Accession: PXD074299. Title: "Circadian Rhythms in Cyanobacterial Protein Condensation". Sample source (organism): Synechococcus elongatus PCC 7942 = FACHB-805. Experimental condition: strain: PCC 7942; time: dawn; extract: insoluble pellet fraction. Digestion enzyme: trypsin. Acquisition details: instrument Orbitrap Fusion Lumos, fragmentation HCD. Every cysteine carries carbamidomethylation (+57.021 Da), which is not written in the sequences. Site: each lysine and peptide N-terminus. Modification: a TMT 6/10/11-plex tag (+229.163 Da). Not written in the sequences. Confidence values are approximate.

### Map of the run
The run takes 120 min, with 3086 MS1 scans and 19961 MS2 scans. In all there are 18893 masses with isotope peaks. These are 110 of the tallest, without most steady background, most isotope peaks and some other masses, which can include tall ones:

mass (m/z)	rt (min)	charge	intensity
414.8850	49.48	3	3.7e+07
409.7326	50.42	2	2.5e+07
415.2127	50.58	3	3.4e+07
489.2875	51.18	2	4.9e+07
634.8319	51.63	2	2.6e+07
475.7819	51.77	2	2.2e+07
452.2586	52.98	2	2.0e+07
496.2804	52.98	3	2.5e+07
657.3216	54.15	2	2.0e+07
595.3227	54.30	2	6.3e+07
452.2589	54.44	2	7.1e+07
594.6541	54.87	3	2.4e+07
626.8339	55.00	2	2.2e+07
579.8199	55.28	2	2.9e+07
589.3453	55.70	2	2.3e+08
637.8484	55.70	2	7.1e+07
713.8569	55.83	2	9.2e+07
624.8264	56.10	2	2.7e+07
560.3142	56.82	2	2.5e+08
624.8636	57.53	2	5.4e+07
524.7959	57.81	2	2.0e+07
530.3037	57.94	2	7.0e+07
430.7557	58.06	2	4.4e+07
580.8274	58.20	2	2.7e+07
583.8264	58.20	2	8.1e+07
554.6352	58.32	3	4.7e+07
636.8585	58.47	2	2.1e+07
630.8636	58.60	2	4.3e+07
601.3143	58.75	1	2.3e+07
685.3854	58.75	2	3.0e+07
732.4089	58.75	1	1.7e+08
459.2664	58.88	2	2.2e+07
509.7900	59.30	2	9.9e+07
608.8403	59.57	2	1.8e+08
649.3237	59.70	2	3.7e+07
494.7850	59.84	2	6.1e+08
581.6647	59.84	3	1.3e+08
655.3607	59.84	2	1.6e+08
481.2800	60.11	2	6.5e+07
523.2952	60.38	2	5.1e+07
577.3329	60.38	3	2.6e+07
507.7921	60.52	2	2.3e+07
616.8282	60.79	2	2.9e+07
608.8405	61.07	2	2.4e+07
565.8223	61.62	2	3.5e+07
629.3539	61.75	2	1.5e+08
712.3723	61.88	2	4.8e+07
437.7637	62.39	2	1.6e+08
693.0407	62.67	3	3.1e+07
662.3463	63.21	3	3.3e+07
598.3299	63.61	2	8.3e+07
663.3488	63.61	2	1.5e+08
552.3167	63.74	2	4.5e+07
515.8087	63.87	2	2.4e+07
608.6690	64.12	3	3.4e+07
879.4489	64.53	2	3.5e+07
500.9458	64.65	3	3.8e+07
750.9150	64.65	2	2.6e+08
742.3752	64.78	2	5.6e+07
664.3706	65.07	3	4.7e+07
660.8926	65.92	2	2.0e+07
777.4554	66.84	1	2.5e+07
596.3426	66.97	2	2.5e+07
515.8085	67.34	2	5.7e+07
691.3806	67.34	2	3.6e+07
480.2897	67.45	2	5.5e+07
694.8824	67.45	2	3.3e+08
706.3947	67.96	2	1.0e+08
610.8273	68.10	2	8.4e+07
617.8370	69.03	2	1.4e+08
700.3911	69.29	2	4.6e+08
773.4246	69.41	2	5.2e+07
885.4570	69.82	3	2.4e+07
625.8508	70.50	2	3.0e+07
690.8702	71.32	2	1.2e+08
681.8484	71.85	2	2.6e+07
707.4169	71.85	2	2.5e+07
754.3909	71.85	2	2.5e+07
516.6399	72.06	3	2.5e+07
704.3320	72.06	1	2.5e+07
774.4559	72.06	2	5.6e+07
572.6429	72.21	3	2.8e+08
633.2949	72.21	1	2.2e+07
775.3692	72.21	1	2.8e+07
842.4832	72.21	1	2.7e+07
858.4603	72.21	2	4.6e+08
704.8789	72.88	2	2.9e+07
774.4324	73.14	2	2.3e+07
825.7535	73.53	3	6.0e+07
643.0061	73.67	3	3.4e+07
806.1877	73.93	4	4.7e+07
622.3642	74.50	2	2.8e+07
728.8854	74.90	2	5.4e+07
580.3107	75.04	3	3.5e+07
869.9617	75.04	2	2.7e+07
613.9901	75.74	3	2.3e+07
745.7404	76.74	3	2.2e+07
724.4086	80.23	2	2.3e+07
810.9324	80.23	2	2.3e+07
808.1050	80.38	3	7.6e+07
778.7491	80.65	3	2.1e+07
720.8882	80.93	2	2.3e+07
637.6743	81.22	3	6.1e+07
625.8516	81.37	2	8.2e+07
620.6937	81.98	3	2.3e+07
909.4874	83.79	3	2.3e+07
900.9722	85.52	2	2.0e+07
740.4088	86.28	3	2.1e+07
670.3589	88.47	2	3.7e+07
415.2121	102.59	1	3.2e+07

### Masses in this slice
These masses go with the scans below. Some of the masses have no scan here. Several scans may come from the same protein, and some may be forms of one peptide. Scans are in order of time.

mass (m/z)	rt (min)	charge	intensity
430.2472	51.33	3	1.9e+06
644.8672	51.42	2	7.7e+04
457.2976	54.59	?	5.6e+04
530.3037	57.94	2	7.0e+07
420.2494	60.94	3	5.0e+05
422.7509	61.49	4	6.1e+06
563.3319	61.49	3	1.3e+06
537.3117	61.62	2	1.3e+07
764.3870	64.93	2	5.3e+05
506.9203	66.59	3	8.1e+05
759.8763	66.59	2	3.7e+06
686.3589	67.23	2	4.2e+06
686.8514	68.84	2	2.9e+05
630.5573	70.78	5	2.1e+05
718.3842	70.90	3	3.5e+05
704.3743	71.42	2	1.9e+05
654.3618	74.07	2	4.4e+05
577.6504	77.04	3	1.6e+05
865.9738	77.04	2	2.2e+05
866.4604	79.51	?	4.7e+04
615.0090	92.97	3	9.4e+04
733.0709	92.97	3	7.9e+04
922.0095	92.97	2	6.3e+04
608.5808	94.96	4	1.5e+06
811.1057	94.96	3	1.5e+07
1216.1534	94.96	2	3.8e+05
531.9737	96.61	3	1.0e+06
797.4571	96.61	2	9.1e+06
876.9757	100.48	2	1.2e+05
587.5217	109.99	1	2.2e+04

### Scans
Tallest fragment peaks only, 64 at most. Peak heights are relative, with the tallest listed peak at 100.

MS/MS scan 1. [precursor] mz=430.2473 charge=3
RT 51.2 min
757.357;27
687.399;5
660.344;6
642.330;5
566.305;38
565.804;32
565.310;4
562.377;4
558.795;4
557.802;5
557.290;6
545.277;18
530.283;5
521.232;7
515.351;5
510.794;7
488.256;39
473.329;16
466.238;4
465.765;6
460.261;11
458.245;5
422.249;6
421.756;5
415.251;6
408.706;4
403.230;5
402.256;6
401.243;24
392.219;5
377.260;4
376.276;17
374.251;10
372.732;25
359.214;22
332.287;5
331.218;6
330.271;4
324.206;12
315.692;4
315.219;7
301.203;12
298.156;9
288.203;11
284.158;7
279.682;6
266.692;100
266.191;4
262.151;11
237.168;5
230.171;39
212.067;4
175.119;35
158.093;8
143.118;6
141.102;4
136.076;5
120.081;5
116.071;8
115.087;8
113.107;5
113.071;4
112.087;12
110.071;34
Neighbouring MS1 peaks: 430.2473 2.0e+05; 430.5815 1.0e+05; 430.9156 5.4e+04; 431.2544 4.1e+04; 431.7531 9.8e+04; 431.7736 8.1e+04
Candidate: EEPGN(deam)KR
Assignment confidence: near certain, 99%
Protein: Photosystem II extrinsic protein O (psbO, P11472)
Fragment assignments:
175.119: y1
266.692: y2++
324.206: y3++
401.243: y5++
465.765: y6++
359.214: b1
488.256: b2
642.330: b4
757.357: b5
158.093: y1-NH3
515.351: y2-NH3
315.692: y3-NH3++
687.399: y4-NH3
331.218: a1
460.261: a2
112.087: imm(R-NH3)
230.171: whole tag

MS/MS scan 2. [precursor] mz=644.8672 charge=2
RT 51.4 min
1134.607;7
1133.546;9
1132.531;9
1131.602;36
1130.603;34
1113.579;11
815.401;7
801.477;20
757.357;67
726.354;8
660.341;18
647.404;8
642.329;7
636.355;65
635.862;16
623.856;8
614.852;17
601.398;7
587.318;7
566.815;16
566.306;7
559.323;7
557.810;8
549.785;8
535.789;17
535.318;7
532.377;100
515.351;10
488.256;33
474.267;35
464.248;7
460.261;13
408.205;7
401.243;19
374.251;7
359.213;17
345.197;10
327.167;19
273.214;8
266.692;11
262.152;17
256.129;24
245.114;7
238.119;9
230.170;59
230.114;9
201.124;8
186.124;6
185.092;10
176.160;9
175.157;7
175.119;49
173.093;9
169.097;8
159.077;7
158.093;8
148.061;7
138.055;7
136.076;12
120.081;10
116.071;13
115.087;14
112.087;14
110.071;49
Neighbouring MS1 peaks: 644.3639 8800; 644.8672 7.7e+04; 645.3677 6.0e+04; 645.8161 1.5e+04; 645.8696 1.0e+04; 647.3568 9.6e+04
The same neutral mass as scan 1, in a different charge state and at about the same time. Shared peaks include that scan's b1, b2, b4, b5, y1 and y5++.
Candidate: EEPGN(deam)KR
Assignment confidence: near certain, 99%
Protein: Photosystem II extrinsic protein O (psbO, P11472)
Fragment assignments:
175.119: y1
532.377: y2
647.404: y3
801.477: y5
401.243: y5++
359.213: b1
488.256: b2
642.329: b4
757.357: b5
557.810: b6++
158.093: y1-NH3
515.351: y2-NH3
460.261: a2
635.862: precursor-H2O++
636.355: precursor-NH3++
112.087: imm(R-NH3)
230.170: whole tag

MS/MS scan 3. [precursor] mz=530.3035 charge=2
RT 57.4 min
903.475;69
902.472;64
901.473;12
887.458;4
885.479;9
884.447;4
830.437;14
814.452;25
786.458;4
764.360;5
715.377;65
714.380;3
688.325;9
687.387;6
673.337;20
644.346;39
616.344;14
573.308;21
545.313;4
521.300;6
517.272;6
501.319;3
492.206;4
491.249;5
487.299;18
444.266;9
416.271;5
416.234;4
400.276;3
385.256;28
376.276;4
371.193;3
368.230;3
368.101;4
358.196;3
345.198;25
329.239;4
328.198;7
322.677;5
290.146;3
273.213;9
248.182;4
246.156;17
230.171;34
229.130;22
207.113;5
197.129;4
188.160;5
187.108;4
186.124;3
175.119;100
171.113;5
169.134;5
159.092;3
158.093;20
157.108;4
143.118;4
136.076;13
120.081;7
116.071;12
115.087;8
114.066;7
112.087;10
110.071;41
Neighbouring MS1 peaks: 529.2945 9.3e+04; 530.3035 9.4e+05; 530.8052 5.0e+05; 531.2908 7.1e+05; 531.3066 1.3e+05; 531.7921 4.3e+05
Candidate: DVEAAVAR
Assignment confidence: near certain, 99%
Protein: Queuine tRNA-ribosyltransferase (tgt, Q8GAA6)
Fragment assignments:
175.119: y1
246.156: y2
487.299: y5
616.344: y6
345.198: b1
444.266: b2
573.308: b3
644.346: b4
715.377: b5
814.452: b6
157.108: y1-H2O
158.093: y1-NH3
229.130: y2-NH3
328.198: y3-NH3
545.313: a3
687.387: a5
786.458: a6
521.300: precursor-H2O++
143.118: internal AV-CO
171.113: internal AV
371.193: internal VEAA
112.087: imm(R-NH3)
230.171: whole tag

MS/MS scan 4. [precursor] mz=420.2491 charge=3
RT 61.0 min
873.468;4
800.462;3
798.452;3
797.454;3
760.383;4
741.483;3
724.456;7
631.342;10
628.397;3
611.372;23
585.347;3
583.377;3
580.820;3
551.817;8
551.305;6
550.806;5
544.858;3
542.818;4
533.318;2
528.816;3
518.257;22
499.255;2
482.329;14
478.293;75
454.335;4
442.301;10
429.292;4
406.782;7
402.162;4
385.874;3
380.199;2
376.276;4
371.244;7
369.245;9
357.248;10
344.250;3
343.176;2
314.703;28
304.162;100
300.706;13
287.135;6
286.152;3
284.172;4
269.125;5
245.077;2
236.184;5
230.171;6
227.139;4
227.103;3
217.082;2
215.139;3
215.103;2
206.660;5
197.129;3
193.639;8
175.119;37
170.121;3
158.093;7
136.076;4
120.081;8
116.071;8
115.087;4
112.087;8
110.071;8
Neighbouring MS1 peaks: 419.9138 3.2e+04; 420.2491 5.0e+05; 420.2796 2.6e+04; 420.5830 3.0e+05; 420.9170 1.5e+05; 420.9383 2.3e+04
Candidate: RLEIVDER
Assignment confidence: near certain, 99%
Protein: Uncharacterized protein (SEA0010, Q935Y6)
Fragment assignments:
175.119: y1
304.162: y2
518.257: y4
631.342: y5
760.383: y6
873.468: y7
193.639: b1++
628.397: b3
314.703: b3++
741.483: b4
371.244: b4++
478.293: b6++
542.818: b7++
158.093: y1-NH3
286.152: y2-H2O
287.135: y2-NH3
402.162: y3-NH3
482.329: b2-NH3
611.372: b3-NH3
724.456: b4-NH3
215.103: internal VD
217.082: internal DE-CO
245.077: internal DE
112.087: imm(R-NH3)
230.171: whole tag

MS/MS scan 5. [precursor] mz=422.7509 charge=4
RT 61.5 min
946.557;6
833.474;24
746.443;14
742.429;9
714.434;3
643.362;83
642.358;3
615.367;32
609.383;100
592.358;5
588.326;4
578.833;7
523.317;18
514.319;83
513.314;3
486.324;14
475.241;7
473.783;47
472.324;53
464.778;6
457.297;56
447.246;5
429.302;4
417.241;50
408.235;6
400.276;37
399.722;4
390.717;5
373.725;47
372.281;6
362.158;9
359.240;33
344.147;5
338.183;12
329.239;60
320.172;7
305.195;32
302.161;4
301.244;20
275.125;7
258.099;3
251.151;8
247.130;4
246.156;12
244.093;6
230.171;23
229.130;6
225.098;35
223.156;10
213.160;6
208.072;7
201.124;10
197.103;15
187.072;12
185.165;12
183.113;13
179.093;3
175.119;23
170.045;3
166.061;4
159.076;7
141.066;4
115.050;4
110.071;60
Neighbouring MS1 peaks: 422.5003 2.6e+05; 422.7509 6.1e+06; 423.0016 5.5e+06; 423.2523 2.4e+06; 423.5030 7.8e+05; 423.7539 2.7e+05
Candidate: VAGGEVLSHHIIAR
Assignment confidence: near certain, 99%
Protein: Carboxysome shell protein CcmK2 (ccmK2, Q03511)
Fragment assignments:
175.119: y1
246.156: y2
359.240: y3
472.324: y4
609.383: y5
305.195: y5++
746.443: y6
373.725: y6++
833.474: y7
417.241: y7++
946.557: y8
473.783: y8++
523.317: y9++
329.239: b1
400.276: b2
457.297: b3
514.319: b4
643.362: b5
742.429: b6
229.130: y2-NH3
592.358: y5-NH3
408.235: y7-H2O++
464.778: y8-H2O++
578.833: y10-H2O++
301.244: a1
372.281: a2
429.302: a3
486.324: a4
615.367: a5
714.434: a6
115.050: internal GG
159.076: internal GE-CO
183.113: internal LS-H2O
185.165: internal VL-CO
187.072: internal GE
197.103: internal SH-CO
201.124: internal LS
213.160: internal VL
223.156: internal HI-CO
225.098: internal SH
244.093: internal GGE
247.130: internal HH-CO
251.151: internal HI
275.125: internal HH
320.172: internal LSH-H2O
338.183: internal LSH
344.147: internal SHH-H2O
362.158: internal SHH
475.241: internal LSHH
110.071: imm(H)
230.171: whole tag

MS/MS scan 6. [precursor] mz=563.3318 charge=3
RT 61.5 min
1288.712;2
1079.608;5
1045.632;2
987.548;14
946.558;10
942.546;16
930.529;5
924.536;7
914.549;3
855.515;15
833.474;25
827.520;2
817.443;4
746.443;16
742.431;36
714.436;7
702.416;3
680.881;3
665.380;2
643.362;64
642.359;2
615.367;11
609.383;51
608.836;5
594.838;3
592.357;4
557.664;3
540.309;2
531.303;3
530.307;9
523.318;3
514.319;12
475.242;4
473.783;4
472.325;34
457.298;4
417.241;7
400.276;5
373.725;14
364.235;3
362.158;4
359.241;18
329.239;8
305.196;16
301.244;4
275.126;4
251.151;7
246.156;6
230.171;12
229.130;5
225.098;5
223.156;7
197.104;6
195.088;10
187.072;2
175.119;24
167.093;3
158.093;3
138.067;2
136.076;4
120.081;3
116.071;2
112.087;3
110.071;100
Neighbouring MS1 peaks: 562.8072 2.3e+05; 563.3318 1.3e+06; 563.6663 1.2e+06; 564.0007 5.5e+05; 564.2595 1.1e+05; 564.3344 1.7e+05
Same neutral mass as scan 5, in a different charge state and at about the same time. The peaks in common include that scan's y5++, y6, y6++, y7, y7++, y8, y8++ and y9++.
Candidate: VAGGEVLSHHIIAR
Assignment confidence: near certain, 99%
Protein: Carboxysome shell protein CcmK2 (ccmK2, Q03511)
Fragment assignments:
175.119: y1
246.156: y2
359.241: y3
472.325: y4
609.383: y5
305.196: y5++
746.443: y6
373.725: y6++
833.474: y7
417.241: y7++
946.558: y8
473.783: y8++
1045.632: y9
523.318: y9++
1288.712: y12
329.239: b1
400.276: b2
457.298: b3
514.319: b4
643.362: b5
742.431: b6
855.515: b7
942.546: b8
1079.608: b9
540.309: b9++
608.836: b10++
665.380: b11++
158.093: y1-NH3
229.130: y2-NH3
592.357: y5-NH3
924.536: b8-H2O
531.303: b9-H2O++
301.244: a1
615.367: a5
714.436: a6
827.520: a7
914.549: a8
187.072: internal GE
197.104: internal SH-CO
223.156: internal HI-CO
225.098: internal SH
251.151: internal HI
275.126: internal HH
362.158: internal SHH
364.235: internal HII
475.242: internal LSHH
110.071: imm(H)
112.087: imm(R-NH3)
230.171: whole tag

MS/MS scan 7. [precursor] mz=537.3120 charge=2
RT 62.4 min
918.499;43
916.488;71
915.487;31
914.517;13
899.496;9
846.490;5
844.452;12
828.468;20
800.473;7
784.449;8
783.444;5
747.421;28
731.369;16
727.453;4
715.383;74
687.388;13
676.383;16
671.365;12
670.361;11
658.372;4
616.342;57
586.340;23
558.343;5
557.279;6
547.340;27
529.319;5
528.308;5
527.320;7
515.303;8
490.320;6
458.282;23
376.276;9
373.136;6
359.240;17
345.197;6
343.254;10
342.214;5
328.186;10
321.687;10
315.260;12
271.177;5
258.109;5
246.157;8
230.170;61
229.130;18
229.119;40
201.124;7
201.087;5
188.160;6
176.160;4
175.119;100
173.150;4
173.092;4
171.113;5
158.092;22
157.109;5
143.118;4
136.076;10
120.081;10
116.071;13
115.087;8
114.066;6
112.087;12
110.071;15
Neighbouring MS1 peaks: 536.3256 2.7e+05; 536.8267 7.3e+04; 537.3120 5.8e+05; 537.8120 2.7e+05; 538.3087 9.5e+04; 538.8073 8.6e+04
Candidate: DGALELAR
Assignment confidence: very likely, 85%
Protein: Complement C3 (C3, Q2UVX4, Bos taurus), a common contaminant
Fragment assignments:
175.119: y1
246.157: y2
359.240: y3
345.197: b1
586.340: b4
715.383: b5
828.468: b6
899.496: b7
157.109: y1-H2O
158.092: y1-NH3
229.130: y2-NH3
342.214: y3-NH3
558.343: a4
687.388: a5
800.473: a6
528.308: precursor-H2O++
112.087: imm(R-NH3)
230.170: whole tag

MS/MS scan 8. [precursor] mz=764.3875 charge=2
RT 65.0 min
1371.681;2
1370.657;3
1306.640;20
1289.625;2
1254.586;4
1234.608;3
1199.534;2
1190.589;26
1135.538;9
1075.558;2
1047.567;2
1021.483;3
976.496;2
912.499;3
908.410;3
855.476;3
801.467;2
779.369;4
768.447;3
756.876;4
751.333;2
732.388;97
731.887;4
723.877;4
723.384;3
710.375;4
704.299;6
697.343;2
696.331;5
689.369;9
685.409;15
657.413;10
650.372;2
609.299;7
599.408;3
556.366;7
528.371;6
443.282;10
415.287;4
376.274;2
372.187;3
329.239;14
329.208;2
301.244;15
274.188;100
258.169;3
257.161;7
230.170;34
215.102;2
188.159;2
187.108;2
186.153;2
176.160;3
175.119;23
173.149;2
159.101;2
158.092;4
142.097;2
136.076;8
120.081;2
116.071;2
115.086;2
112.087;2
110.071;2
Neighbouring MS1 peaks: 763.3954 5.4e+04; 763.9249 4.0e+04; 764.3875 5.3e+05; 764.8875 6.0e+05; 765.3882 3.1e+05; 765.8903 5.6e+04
Candidate: no reliable match

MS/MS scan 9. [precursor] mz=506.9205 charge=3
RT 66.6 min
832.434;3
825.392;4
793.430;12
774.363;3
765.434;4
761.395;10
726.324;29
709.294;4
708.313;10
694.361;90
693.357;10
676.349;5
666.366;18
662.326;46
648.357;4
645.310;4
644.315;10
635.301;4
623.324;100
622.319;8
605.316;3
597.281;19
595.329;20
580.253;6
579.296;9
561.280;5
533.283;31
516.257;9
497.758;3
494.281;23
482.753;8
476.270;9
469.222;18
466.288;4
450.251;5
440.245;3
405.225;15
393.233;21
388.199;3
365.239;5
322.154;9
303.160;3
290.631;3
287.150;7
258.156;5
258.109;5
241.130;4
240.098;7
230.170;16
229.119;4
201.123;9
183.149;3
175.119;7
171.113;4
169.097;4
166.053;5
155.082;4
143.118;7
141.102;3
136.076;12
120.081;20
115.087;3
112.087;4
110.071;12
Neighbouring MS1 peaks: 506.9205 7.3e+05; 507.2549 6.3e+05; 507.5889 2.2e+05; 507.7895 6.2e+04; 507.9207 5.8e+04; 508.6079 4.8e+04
Candidate: YTEAVEQFRM(ox)
Assignment confidence: near certain, 99%
Protein: Carboxysome shell protein CcmK2 (ccmK2, Q03511)
Fragment assignments:
166.053: y1
322.154: y2
469.222: y3
597.281: y4
726.324: y5
825.392: y6
393.233: b1
494.281: b2
623.324: b3
694.361: b4
793.430: b5
258.156: y2-CH4SO
405.225: y3-CH4SO
533.283: y4-CH4SO
580.253: y4-NH3
290.631: y4-NH3++
662.326: y5-CH4SO
708.313: y5-H2O
709.294: y5-NH3
761.395: y6-CH4SO
832.434: y7-CH4SO
476.270: b2-H2O
605.316: b3-H2O
676.349: b4-H2O
365.239: a1
466.288: a2
595.329: a3
666.366: a4
765.434: a5
143.118: internal AV-CO
171.113: internal AV
201.123: internal VE-CO
229.119: internal VE
240.098: internal EQ-H2O
258.109: internal EQ
561.280: internal EQFR
112.087: imm(R-NH3)
120.081: imm(F)
136.076: imm(Y)
230.170: whole tag

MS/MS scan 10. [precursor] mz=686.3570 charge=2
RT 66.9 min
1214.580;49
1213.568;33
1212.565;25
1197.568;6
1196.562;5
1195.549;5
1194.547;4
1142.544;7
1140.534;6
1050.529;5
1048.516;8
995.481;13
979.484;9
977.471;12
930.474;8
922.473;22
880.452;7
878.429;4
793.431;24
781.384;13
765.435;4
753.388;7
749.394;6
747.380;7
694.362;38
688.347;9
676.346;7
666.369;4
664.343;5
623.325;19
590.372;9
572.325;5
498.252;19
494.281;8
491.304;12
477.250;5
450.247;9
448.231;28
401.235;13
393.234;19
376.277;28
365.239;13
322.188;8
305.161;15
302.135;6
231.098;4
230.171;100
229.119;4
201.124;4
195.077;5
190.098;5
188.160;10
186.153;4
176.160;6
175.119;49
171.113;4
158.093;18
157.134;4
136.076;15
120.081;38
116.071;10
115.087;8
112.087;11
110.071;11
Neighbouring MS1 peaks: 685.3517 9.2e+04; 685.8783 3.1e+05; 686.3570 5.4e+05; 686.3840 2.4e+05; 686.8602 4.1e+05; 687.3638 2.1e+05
Relative to scan 9, the neutral mass is about 147.04 Da lighter. Recurring here: scan 9's b1, b2, b3, b4 and b5. Shifted by that mass: scan 9's y2 to 175.119 (y1 here), y3 to 322.188 (y2 here), y4 to 450.247 (y3 here).
Candidate: YTEAVEQFR
Assignment confidence: near certain, 99%
Protein: Carboxysome shell protein CcmK2 (ccmK2, Q03511)
Fragment assignments:
175.119: y1
322.188: y2
450.247: y3
749.394: y6
979.484: y8
393.234: b1
494.281: b2
623.325: b3
694.362: b4
793.431: b5
922.473: b6
1050.529: b7
158.093: y1-NH3
305.161: y2-NH3
676.346: b4-H2O
365.239: a1
666.369: a4
765.435: a5
302.135: internal TEA
112.087: imm(R-NH3)
120.081: imm(F)
136.076: imm(Y)
230.171: whole tag

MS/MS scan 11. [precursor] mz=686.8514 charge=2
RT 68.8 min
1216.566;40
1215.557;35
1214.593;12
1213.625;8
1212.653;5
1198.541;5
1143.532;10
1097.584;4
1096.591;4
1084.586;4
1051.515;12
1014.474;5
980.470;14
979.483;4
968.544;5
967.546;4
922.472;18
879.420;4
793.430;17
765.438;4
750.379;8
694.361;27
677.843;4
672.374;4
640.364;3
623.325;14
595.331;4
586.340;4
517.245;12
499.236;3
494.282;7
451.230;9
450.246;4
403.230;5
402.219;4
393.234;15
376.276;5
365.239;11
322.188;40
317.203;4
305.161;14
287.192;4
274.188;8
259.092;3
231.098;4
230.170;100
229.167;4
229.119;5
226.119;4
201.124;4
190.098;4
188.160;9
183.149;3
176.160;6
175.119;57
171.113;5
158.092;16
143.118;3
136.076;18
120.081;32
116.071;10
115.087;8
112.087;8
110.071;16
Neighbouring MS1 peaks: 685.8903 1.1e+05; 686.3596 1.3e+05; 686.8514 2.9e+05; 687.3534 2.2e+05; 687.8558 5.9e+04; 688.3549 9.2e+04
Against scan 10, the neutral mass is about 0.99 Da heavier. The peaks in common include that scan's b1, b2, b3, b4, b5, b6, y1 and y2. Shifted by that mass: that scan's b7 to 1051.515, y3 to 451.230, y6 to 750.379, y8 to 980.470.
Candidate: YTEAVEQ(deam)FR
Assignment confidence: near certain, 99%
Protein: Carboxysome shell protein CcmK2 (ccmK2, Q03511)
Fragment assignments:
175.119: y1
322.188: y2
451.230: y3
750.379: y6
879.420: y7
980.470: y8
393.234: b1
494.282: b2
623.325: b3
694.361: b4
793.430: b5
922.472: b6
1051.515: b7
158.092: y1-NH3
305.161: y2-NH3
365.239: a1
595.331: a3
765.438: a5
677.843: precursor-H2O++
143.118: internal AV-CO
171.113: internal AV
201.124: internal VE-CO
229.119: internal VE
231.098: internal TE
259.092: internal EQ(deam)
112.087: imm(R-NH3)
120.081: imm(F)
136.076: imm(Y)
230.170: whole tag

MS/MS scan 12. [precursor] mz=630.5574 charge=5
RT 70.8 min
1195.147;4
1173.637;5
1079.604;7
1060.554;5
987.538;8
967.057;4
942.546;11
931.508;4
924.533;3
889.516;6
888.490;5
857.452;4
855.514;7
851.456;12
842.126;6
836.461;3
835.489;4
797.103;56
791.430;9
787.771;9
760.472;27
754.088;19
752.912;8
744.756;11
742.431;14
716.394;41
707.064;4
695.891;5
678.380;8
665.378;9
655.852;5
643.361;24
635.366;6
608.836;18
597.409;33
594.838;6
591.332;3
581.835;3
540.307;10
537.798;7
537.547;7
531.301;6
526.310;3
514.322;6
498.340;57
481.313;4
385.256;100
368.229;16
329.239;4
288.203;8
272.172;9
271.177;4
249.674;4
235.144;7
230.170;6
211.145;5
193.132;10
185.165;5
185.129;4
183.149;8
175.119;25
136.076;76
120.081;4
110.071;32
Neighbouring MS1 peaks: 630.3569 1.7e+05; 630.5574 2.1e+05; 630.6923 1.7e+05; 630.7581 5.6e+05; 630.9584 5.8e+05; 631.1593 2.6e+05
Compared with scan 5, the neutral mass is about 1460.78 Da heavier. Shared peaks include that scan's b1, b4, b5, b6 and y1.
Candidate: VAGGEVLSHHIIARPHENLEYVLPIR
Assignment confidence: near certain, 99%
Protein: Carboxysome shell protein CcmK2 (ccmK2, Q03511)
Fragment assignments:
175.119: y1
288.203: y2
385.256: y3
193.132: y3++
498.340: y4
249.674: y4++
597.409: y5
760.472: y6
889.516: y7
967.057: y16++
329.239: b1
514.322: b4
643.361: b5
742.431: b6
855.514: b7
942.546: b8
1079.604: b9
540.307: b9++
608.836: b10++
665.378: b11++
835.489: b14++
635.366: b16+++
678.380: b17+++
716.394: b18+++
754.088: b19+++
1195.147: b20++
797.103: b20+++
851.456: b21+++
271.177: y2-NH3
368.229: y3-NH3
481.313: y4-NH3
924.533: b8-H2O
531.301: b9-H2O++
183.149: internal LP-CO
185.129: internal IA
211.145: internal LP
110.071: imm(H)
136.076: imm(Y)
230.170: whole tag

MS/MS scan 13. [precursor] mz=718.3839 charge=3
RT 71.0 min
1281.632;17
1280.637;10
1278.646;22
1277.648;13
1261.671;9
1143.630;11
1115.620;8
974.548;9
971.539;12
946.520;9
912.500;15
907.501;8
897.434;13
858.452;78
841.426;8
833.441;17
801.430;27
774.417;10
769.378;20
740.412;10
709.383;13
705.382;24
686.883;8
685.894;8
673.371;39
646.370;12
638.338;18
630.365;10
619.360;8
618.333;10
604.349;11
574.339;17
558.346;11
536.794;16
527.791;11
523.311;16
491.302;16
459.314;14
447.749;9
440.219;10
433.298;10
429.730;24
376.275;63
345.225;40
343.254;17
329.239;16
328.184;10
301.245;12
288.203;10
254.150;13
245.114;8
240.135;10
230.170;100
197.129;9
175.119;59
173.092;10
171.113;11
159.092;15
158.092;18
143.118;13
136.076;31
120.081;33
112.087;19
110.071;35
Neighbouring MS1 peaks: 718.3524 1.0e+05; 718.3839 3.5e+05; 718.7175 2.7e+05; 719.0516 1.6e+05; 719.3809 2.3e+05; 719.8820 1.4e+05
Candidate: VAGTDQGITALQMDM(ox)K
Assignment confidence: near certain, 99%
Protein: Polyribonucleotide nucleotidyltransferase (pnp, Q31KE9)
Fragment assignments:
376.275: y1
523.311: y2
638.338: y3
769.378: y4
897.434: y5
329.239: b1
558.346: b4
673.371: b5
801.430: b6
858.452: b7
971.539: b8
1143.630: b10
459.314: y2-CH4SO
574.339: y3-CH4SO
705.382: y4-CH4SO
833.441: y5-CH4SO
440.219: y5-H2O++
946.520: y6-CH4SO
841.426: b7-NH3
301.245: a1
1115.620: a10
230.170: whole tag

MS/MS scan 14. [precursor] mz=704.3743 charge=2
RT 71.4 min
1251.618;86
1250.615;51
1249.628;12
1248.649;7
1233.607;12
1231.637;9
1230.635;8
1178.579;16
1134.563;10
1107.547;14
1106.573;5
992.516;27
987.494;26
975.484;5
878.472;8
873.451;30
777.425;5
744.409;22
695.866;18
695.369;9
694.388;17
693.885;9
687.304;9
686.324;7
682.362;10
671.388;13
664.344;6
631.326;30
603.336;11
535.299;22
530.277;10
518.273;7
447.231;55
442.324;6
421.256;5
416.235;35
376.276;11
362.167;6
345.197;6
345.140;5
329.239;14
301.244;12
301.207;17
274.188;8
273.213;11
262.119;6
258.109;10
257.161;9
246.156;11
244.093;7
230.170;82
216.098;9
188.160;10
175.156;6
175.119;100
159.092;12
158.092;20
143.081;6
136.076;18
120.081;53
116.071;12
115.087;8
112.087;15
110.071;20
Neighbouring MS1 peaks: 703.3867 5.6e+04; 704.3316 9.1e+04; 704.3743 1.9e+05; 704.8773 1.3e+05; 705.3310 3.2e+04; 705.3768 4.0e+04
Candidate: ADNTLENFVR
Assignment confidence: near certain, 99%
Protein: Polyribonucleotide nucleotidyltransferase (pnp, Q31KE9)
Fragment assignments:
175.119: y1
274.188: y2
421.256: y3
535.299: y4
664.344: y5
777.425: y6
878.472: y7
992.516: y8
1107.547: y9
301.207: b1
416.235: b2
530.277: b3
631.326: b4
744.409: b5
873.451: b6
987.494: b7
1134.563: b8
158.092: y1-NH3
257.161: y2-NH3
518.273: y4-NH3
975.484: y8-NH3
273.213: a1
603.336: a4
1106.573: a8
695.369: precursor-H2O++
695.866: precursor-NH3++
216.098: internal NT
244.093: internal EN
262.119: internal NF
112.087: imm(R-NH3)
120.081: imm(F)
230.170: whole tag

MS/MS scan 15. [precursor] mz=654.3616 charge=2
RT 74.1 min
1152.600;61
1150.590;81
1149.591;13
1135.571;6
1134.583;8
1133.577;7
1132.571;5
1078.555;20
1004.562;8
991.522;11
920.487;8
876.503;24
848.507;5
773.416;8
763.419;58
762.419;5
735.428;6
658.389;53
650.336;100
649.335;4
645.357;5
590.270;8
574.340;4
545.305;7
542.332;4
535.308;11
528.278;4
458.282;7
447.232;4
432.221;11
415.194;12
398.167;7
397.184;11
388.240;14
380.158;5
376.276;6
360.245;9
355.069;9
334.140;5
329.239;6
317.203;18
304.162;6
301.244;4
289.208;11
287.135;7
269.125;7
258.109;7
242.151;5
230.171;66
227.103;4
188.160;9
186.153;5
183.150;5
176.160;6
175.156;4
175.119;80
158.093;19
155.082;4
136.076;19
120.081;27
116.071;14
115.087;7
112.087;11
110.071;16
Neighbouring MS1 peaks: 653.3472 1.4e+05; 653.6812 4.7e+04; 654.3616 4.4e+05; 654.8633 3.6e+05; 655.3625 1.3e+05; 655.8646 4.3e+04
Candidate: SAFDLIQER
Assignment confidence: near certain, 99%
Protein: Small ribosomal subunit protein uS7 (rpsG, Q31PV3)
Fragment assignments:
175.119: y1
304.162: y2
432.221: y3
545.305: y4
658.389: y5
773.416: y6
920.487: y7
991.522: y8
317.203: b1
388.240: b2
535.308: b3
650.336: b4
763.419: b5
876.503: b6
1004.562: b7
158.093: y1-NH3
287.135: y2-NH3
415.194: y3-NH3
528.278: y4-NH3
289.208: a1
360.245: a2
735.428: a5
848.507: a6
645.357: precursor-H2O++
242.151: internal IQ
258.109: internal QE
334.140: internal AFD
447.232: internal AFDL
112.087: imm(R-NH3)
120.081: imm(F)
230.171: whole tag

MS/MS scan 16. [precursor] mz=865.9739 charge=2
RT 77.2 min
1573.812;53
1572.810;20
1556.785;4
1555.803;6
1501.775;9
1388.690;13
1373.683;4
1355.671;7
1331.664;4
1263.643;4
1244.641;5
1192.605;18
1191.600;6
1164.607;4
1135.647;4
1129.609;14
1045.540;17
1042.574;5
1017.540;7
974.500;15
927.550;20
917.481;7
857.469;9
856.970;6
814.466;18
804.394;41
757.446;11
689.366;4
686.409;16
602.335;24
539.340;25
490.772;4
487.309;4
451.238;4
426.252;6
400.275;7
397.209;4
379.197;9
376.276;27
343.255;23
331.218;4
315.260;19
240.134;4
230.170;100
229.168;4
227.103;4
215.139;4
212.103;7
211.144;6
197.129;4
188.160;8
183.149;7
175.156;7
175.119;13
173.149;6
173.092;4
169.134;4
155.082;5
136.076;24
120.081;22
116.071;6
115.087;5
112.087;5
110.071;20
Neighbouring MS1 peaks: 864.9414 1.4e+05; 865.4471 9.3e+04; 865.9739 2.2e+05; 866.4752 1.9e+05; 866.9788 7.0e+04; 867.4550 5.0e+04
Candidate: LGSDSDLGAFYK
Assignment confidence: near certain, 99%
Protein: THUMP domain-containing protein (syc0288_d, A0A0H3JZS7)
Fragment assignments:
376.276: y1
539.340: y2
686.409: y3
757.446: y4
814.466: y5
927.550: y6
1042.574: y7
1129.609: y8
1244.641: y9
1331.664: y10
1388.690: y11
343.255: b1
400.275: b2
487.309: b3
602.335: b4
689.366: b5
804.394: b6
917.481: b7
974.500: b8
1045.540: b9
1192.605: b10
1355.671: b11
315.260: a1
1017.540: a9
1164.607: a10
856.970: precursor-H2O++
120.081: imm(F)
136.076: imm(Y)
230.170: whole tag
857.469: precursor-H2O++ iso1

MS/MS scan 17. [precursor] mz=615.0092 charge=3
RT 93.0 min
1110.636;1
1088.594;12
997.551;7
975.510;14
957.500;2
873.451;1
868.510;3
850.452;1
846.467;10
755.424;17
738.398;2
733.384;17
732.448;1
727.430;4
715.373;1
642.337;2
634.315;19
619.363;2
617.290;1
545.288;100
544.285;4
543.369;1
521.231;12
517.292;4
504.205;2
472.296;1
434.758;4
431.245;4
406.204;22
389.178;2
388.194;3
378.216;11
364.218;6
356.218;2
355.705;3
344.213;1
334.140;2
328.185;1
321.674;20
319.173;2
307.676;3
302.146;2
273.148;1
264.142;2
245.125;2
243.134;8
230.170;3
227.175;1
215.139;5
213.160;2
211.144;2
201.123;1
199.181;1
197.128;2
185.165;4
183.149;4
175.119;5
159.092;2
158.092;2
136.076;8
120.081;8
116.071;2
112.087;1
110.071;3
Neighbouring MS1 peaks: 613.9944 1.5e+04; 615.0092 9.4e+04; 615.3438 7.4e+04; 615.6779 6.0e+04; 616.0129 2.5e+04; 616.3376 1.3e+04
Candidate: GGSNPLLELVLDSGSR
Assignment confidence: near certain, 99%
Protein: CAAX prenyl protease 2/Lysostaphin resistance protein A-like domain-containing protein (Synpcc7942_0484, Q31R03)
Fragment assignments:
175.119: y1
319.173: y3
406.204: y4
521.231: y5
634.315: y6
733.384: y7
846.467: y8
975.510: y9
1088.594: y10
344.213: b2
431.245: b3
545.288: b4
642.337: b5
755.424: b6
868.510: b7
997.551: b8
1110.636: b9
158.092: y1-NH3
245.125: y2-NH3
302.146: y3-NH3
388.194: y4-H2O
389.178: y4-NH3
504.205: y5-NH3
617.290: y6-NH3
715.373: y7-H2O
957.500: y9-H2O
738.398: b6-NH3
517.292: a4
727.430: a6
183.149: internal PL-CO
185.165: internal LV-CO
199.181: internal LL-CO
211.144: internal PL
213.160: internal LV
215.139: internal LE-CO
227.175: internal LL
243.134: internal LE
328.185: internal VLD
356.218: internal LLE
112.087: imm(R-NH3)
230.170: whole tag

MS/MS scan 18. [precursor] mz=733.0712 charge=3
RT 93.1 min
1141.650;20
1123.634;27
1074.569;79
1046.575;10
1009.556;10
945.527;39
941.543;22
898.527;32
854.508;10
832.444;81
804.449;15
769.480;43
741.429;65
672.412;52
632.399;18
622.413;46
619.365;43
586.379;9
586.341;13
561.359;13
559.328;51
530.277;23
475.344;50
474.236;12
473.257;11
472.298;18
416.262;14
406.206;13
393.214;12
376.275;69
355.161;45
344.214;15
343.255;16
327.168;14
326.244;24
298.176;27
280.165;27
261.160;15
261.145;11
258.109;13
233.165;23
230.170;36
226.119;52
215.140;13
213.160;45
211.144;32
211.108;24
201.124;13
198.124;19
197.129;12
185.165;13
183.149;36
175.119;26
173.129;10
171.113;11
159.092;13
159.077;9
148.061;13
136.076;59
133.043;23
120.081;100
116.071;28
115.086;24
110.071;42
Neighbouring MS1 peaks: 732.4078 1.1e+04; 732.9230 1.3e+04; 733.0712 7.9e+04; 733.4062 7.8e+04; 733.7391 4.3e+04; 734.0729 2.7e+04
Candidate: LTDLCLEPQEFFVK
Assignment confidence: near certain, 99%
Protein: Photosystem II extrinsic protein O (psbO, P11472)
Fragment assignments:
376.275: y1
475.344: y2
622.413: y3
769.480: y4
898.527: y5
1123.634: y7
343.255: b1
559.328: b3
672.412: b4
832.444: b5
945.527: b6
1074.569: b7
1009.556: y6-NH3
804.449: a5
1046.575: a7
355.161: internal EPQ
120.081: imm(F)
133.043: imm(C(cam))
230.170: whole tag

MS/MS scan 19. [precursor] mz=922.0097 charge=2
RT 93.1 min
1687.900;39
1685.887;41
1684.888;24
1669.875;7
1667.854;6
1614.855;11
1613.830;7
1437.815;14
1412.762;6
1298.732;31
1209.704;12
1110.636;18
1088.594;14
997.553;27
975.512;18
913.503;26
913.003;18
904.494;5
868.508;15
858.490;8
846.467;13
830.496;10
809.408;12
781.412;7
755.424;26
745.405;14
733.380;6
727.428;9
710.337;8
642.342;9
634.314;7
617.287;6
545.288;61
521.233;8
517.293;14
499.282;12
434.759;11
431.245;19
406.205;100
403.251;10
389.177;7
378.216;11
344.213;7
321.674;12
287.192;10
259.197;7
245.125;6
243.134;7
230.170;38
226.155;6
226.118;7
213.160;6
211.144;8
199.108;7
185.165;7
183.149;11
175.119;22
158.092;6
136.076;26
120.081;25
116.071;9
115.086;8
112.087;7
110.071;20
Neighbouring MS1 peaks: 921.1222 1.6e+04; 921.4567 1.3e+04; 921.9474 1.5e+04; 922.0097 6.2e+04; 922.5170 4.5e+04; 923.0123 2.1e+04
The same neutral mass as scan 17, in a different charge state and at about the same time. Shared peaks include scan 17's y1, y4, y5, y6, y7, y8, y9 and y10.
Candidate: GGSNPLLELVLDSGSR
Assignment confidence: near certain, 99%
Protein: CAAX prenyl protease 2/Lysostaphin resistance protein A-like domain-containing protein (Synpcc7942_0484, Q31R03)
Fragment assignments:
175.119: y1
406.205: y4
521.233: y5
634.314: y6
733.380: y7
846.467: y8
975.512: y9
1088.594: y10
1298.732: y12
1412.762: y13
287.192: b1
344.213: b2
431.245: b3
545.288: b4
642.342: b5
755.424: b6
868.508: b7
997.553: b8
1110.636: b9
1209.704: b10
1437.815: b12
158.092: y1-NH3
245.125: y2-NH3
389.177: y4-NH3
617.287: y6-NH3
259.197: a1
403.251: a3
517.293: a4
727.428: a6
913.003: precursor-H2O++
913.503: precursor-NH3++
183.149: internal PL-CO
185.165: internal LV-CO
211.144: internal PL
213.160: internal LV
243.134: internal LE
112.087: imm(R-NH3)
230.170: whole tag

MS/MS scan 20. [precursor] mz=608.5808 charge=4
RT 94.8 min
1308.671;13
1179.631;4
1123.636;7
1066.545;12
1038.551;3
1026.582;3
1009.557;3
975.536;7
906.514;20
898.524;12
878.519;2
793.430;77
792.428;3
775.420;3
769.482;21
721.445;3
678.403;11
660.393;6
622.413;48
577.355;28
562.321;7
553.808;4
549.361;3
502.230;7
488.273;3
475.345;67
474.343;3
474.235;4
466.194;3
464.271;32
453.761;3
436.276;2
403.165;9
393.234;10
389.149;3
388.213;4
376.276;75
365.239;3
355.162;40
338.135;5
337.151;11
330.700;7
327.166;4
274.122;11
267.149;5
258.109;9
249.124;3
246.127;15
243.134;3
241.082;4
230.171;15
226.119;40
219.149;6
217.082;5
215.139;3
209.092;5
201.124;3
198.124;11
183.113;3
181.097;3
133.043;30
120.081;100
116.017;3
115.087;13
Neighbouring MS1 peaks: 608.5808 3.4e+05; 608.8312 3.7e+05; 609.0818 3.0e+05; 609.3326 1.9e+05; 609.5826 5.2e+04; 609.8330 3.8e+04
Against scan 18, the neutral mass is about 234.10 Da heavier. Shared peaks include scan 18's y1, y2, y3, y4, y5 and y7. Shifted by that mass: that scan's b1 to 577.355 (b3 here), b3 to 793.430 (b5 here), b4 to 906.514 (b6 here), b5 to 1066.545 (b7 here), b6 to 1179.631 (b8 here).
Candidate: YALTDLCLEPQEFFVK
Assignment confidence: near certain, 99%
Protein: Photosystem II extrinsic protein O (psbO, P11472)
Fragment assignments:
376.276: y1
475.345: y2
622.413: y3
769.482: y4
898.524: y5
1026.582: y6
1123.636: y7
562.321: y7++
393.234: b1
464.271: b2
577.355: b3
678.403: b4
793.430: b5
906.514: b6
1066.545: b7
1179.631: b8
1308.671: b9
1009.557: y6-NH3
553.808: y7-NH3++
660.393: b4-H2O
775.420: b5-H2O
365.239: a1
436.276: a2
549.361: a3
878.519: a6
1038.551: a7
198.124: internal PQ-CO
215.139: internal LT
217.082: internal TD
226.119: internal PQ
243.134: internal LE
246.127: internal LC-CO
258.109: internal QE
274.122: internal LC
337.151: internal EPQ-H2O
355.162: internal EPQ
389.149: internal DLC
403.165: internal CLE
502.230: internal DLCL
120.081: imm(F)
133.043: imm(C(cam))
230.171: whole tag

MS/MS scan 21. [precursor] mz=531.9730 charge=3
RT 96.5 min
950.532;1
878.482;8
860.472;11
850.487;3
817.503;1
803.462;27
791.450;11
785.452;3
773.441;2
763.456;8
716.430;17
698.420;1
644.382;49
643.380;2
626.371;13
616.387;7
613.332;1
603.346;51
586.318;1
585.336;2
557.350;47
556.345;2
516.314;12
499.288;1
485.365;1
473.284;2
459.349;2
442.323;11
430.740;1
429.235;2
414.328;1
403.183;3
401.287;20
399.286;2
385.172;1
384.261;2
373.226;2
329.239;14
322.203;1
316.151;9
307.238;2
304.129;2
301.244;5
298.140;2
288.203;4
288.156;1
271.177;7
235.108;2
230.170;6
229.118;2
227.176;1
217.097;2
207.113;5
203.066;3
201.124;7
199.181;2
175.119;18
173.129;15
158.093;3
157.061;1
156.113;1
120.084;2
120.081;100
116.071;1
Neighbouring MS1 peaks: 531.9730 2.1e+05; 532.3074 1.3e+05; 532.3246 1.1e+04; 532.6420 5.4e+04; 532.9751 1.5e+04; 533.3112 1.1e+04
Candidate: VLDSFSLSDLLR
Assignment confidence: near certain, 99%
Protein: Type IV pilus assembly protein PilM (Synpcc7942_2453, Q31KD6)
Fragment assignments:
175.119: y1
288.203: y2
401.287: y3
516.314: y4
603.346: y5
716.430: y6
803.462: y7
950.532: y8
329.239: b1
442.323: b2
557.350: b3
644.382: b4
791.450: b5
878.482: b6
158.093: y1-NH3
271.177: y2-NH3
384.261: y3-NH3
499.288: y4-NH3
585.336: y5-H2O
586.318: y5-NH3
698.420: y6-H2O
785.452: y7-H2O
626.371: b4-H2O
773.441: b5-H2O
860.472: b6-H2O
301.244: a1
414.328: a2
616.387: a4
763.456: a5
850.487: a6
173.129: internal SL-CO
199.181: internal LL-CO
201.124: internal SL
203.066: internal DS
207.113: internal SF-CO
217.097: internal SF-H2O
227.176: internal LL
229.118: internal LD
235.108: internal SF
288.156: internal SLS
298.140: internal LDS-H2O
316.151: internal LDS
403.183: internal SLSD
429.235: internal LSDL
120.081: imm(F)
230.170: whole tag

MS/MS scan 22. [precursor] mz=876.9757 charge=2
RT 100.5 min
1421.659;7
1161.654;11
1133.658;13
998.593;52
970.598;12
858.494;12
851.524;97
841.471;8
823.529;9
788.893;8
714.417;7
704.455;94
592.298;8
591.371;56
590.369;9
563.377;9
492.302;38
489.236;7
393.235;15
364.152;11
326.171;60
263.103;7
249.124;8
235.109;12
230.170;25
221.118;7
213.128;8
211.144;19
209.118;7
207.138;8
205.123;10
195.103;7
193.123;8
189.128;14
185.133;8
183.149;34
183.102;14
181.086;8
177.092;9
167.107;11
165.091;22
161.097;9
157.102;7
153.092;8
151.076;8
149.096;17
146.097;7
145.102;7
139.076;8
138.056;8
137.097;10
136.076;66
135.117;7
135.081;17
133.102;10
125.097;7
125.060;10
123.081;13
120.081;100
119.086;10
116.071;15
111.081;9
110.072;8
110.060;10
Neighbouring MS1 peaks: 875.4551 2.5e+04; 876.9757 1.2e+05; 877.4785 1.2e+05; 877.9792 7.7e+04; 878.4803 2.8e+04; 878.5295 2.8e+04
Candidate: none found

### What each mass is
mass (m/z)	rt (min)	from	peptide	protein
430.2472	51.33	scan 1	EEPGN(deam)KR	psbO
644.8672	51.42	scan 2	EEPGN(deam)KR	psbO
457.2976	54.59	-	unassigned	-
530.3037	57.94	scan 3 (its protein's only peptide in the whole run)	DVEAAVAR	tgt (rests on one peptide)
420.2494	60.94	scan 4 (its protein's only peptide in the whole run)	RLEIVDER	Uncharacterized protein (Q935Y6) (rests on one peptide)
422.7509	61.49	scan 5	VAGGEVLSHHIIAR	ccmK2
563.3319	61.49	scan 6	VAGGEVLSHHIIAR	ccmK2
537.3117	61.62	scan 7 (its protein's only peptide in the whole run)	DGALELAR	C3 of Bos taurus, a contaminant (rests on one peptide)
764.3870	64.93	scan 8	unassigned	-
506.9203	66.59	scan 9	YTEAVEQFRM(ox)	ccmK2
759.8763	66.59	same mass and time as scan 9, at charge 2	YTEAVEQFRM(ox)	ccmK2
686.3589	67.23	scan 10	YTEAVEQFR	ccmK2
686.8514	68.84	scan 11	YTEAVEQ(deam)FR	ccmK2
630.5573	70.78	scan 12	VAGGEVLSHHIIARPHENLEYVLPIR	ccmK2
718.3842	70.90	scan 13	VAGTDQGITALQMDM(ox)K	pnp
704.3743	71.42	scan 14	ADNTLENFVR	pnp
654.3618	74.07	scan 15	SAFDLIQER	rpsG
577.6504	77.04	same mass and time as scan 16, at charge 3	LGSDSDLGAFYK	THUMP domain-containing protein (A0A0H3JZS7)
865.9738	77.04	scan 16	LGSDSDLGAFYK	THUMP domain-containing protein (A0A0H3JZS7)
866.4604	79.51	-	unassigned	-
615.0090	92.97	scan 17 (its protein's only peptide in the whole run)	GGSNPLLELVLDSGSR	CAAX prenyl protease 2/Lysostaphin resistance protein A-like domain-containing protein (Q31R03) (rests on one peptide)
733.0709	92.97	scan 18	LTDLCLEPQEFFVK	psbO
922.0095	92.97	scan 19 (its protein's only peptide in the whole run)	GGSNPLLELVLDSGSR	CAAX prenyl protease 2/Lysostaphin resistance protein A-like domain-containing protein (Q31R03) (rests on one peptide)
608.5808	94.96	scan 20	YALTDLCLEPQEFFVK	psbO
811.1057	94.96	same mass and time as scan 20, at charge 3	YALTDLCLEPQEFFVK	psbO
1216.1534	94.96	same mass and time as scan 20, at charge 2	YALTDLCLEPQEFFVK	psbO
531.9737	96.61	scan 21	VLDSFSLSDLLR	Type IV pilus assembly protein PilM (Q31KD6)
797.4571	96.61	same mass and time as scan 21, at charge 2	VLDSFSLSDLLR	Type IV pilus assembly protein PilM (Q31KD6)
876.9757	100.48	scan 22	unassigned	-
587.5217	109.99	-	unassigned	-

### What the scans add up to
- Scans 1, 2, 18 and 20: 3 peptides of Photosystem II extrinsic protein O (psbO, P11472). These scans cover residues 66-88 of its 277 residues.
- Scans 5, 6, 9, 10, 11 and 12: 4 peptides of Carboxysome shell protein CcmK2 (ccmK2, Q03511). These scans cover residues 67-102 of its 102 residues.
- Scans 13 and 14: 2 peptides of Polyribonucleotide nucleotidyltransferase (pnp, Q31KE9). These scans cover residues 236-245 and 504-519 of its 716 residues.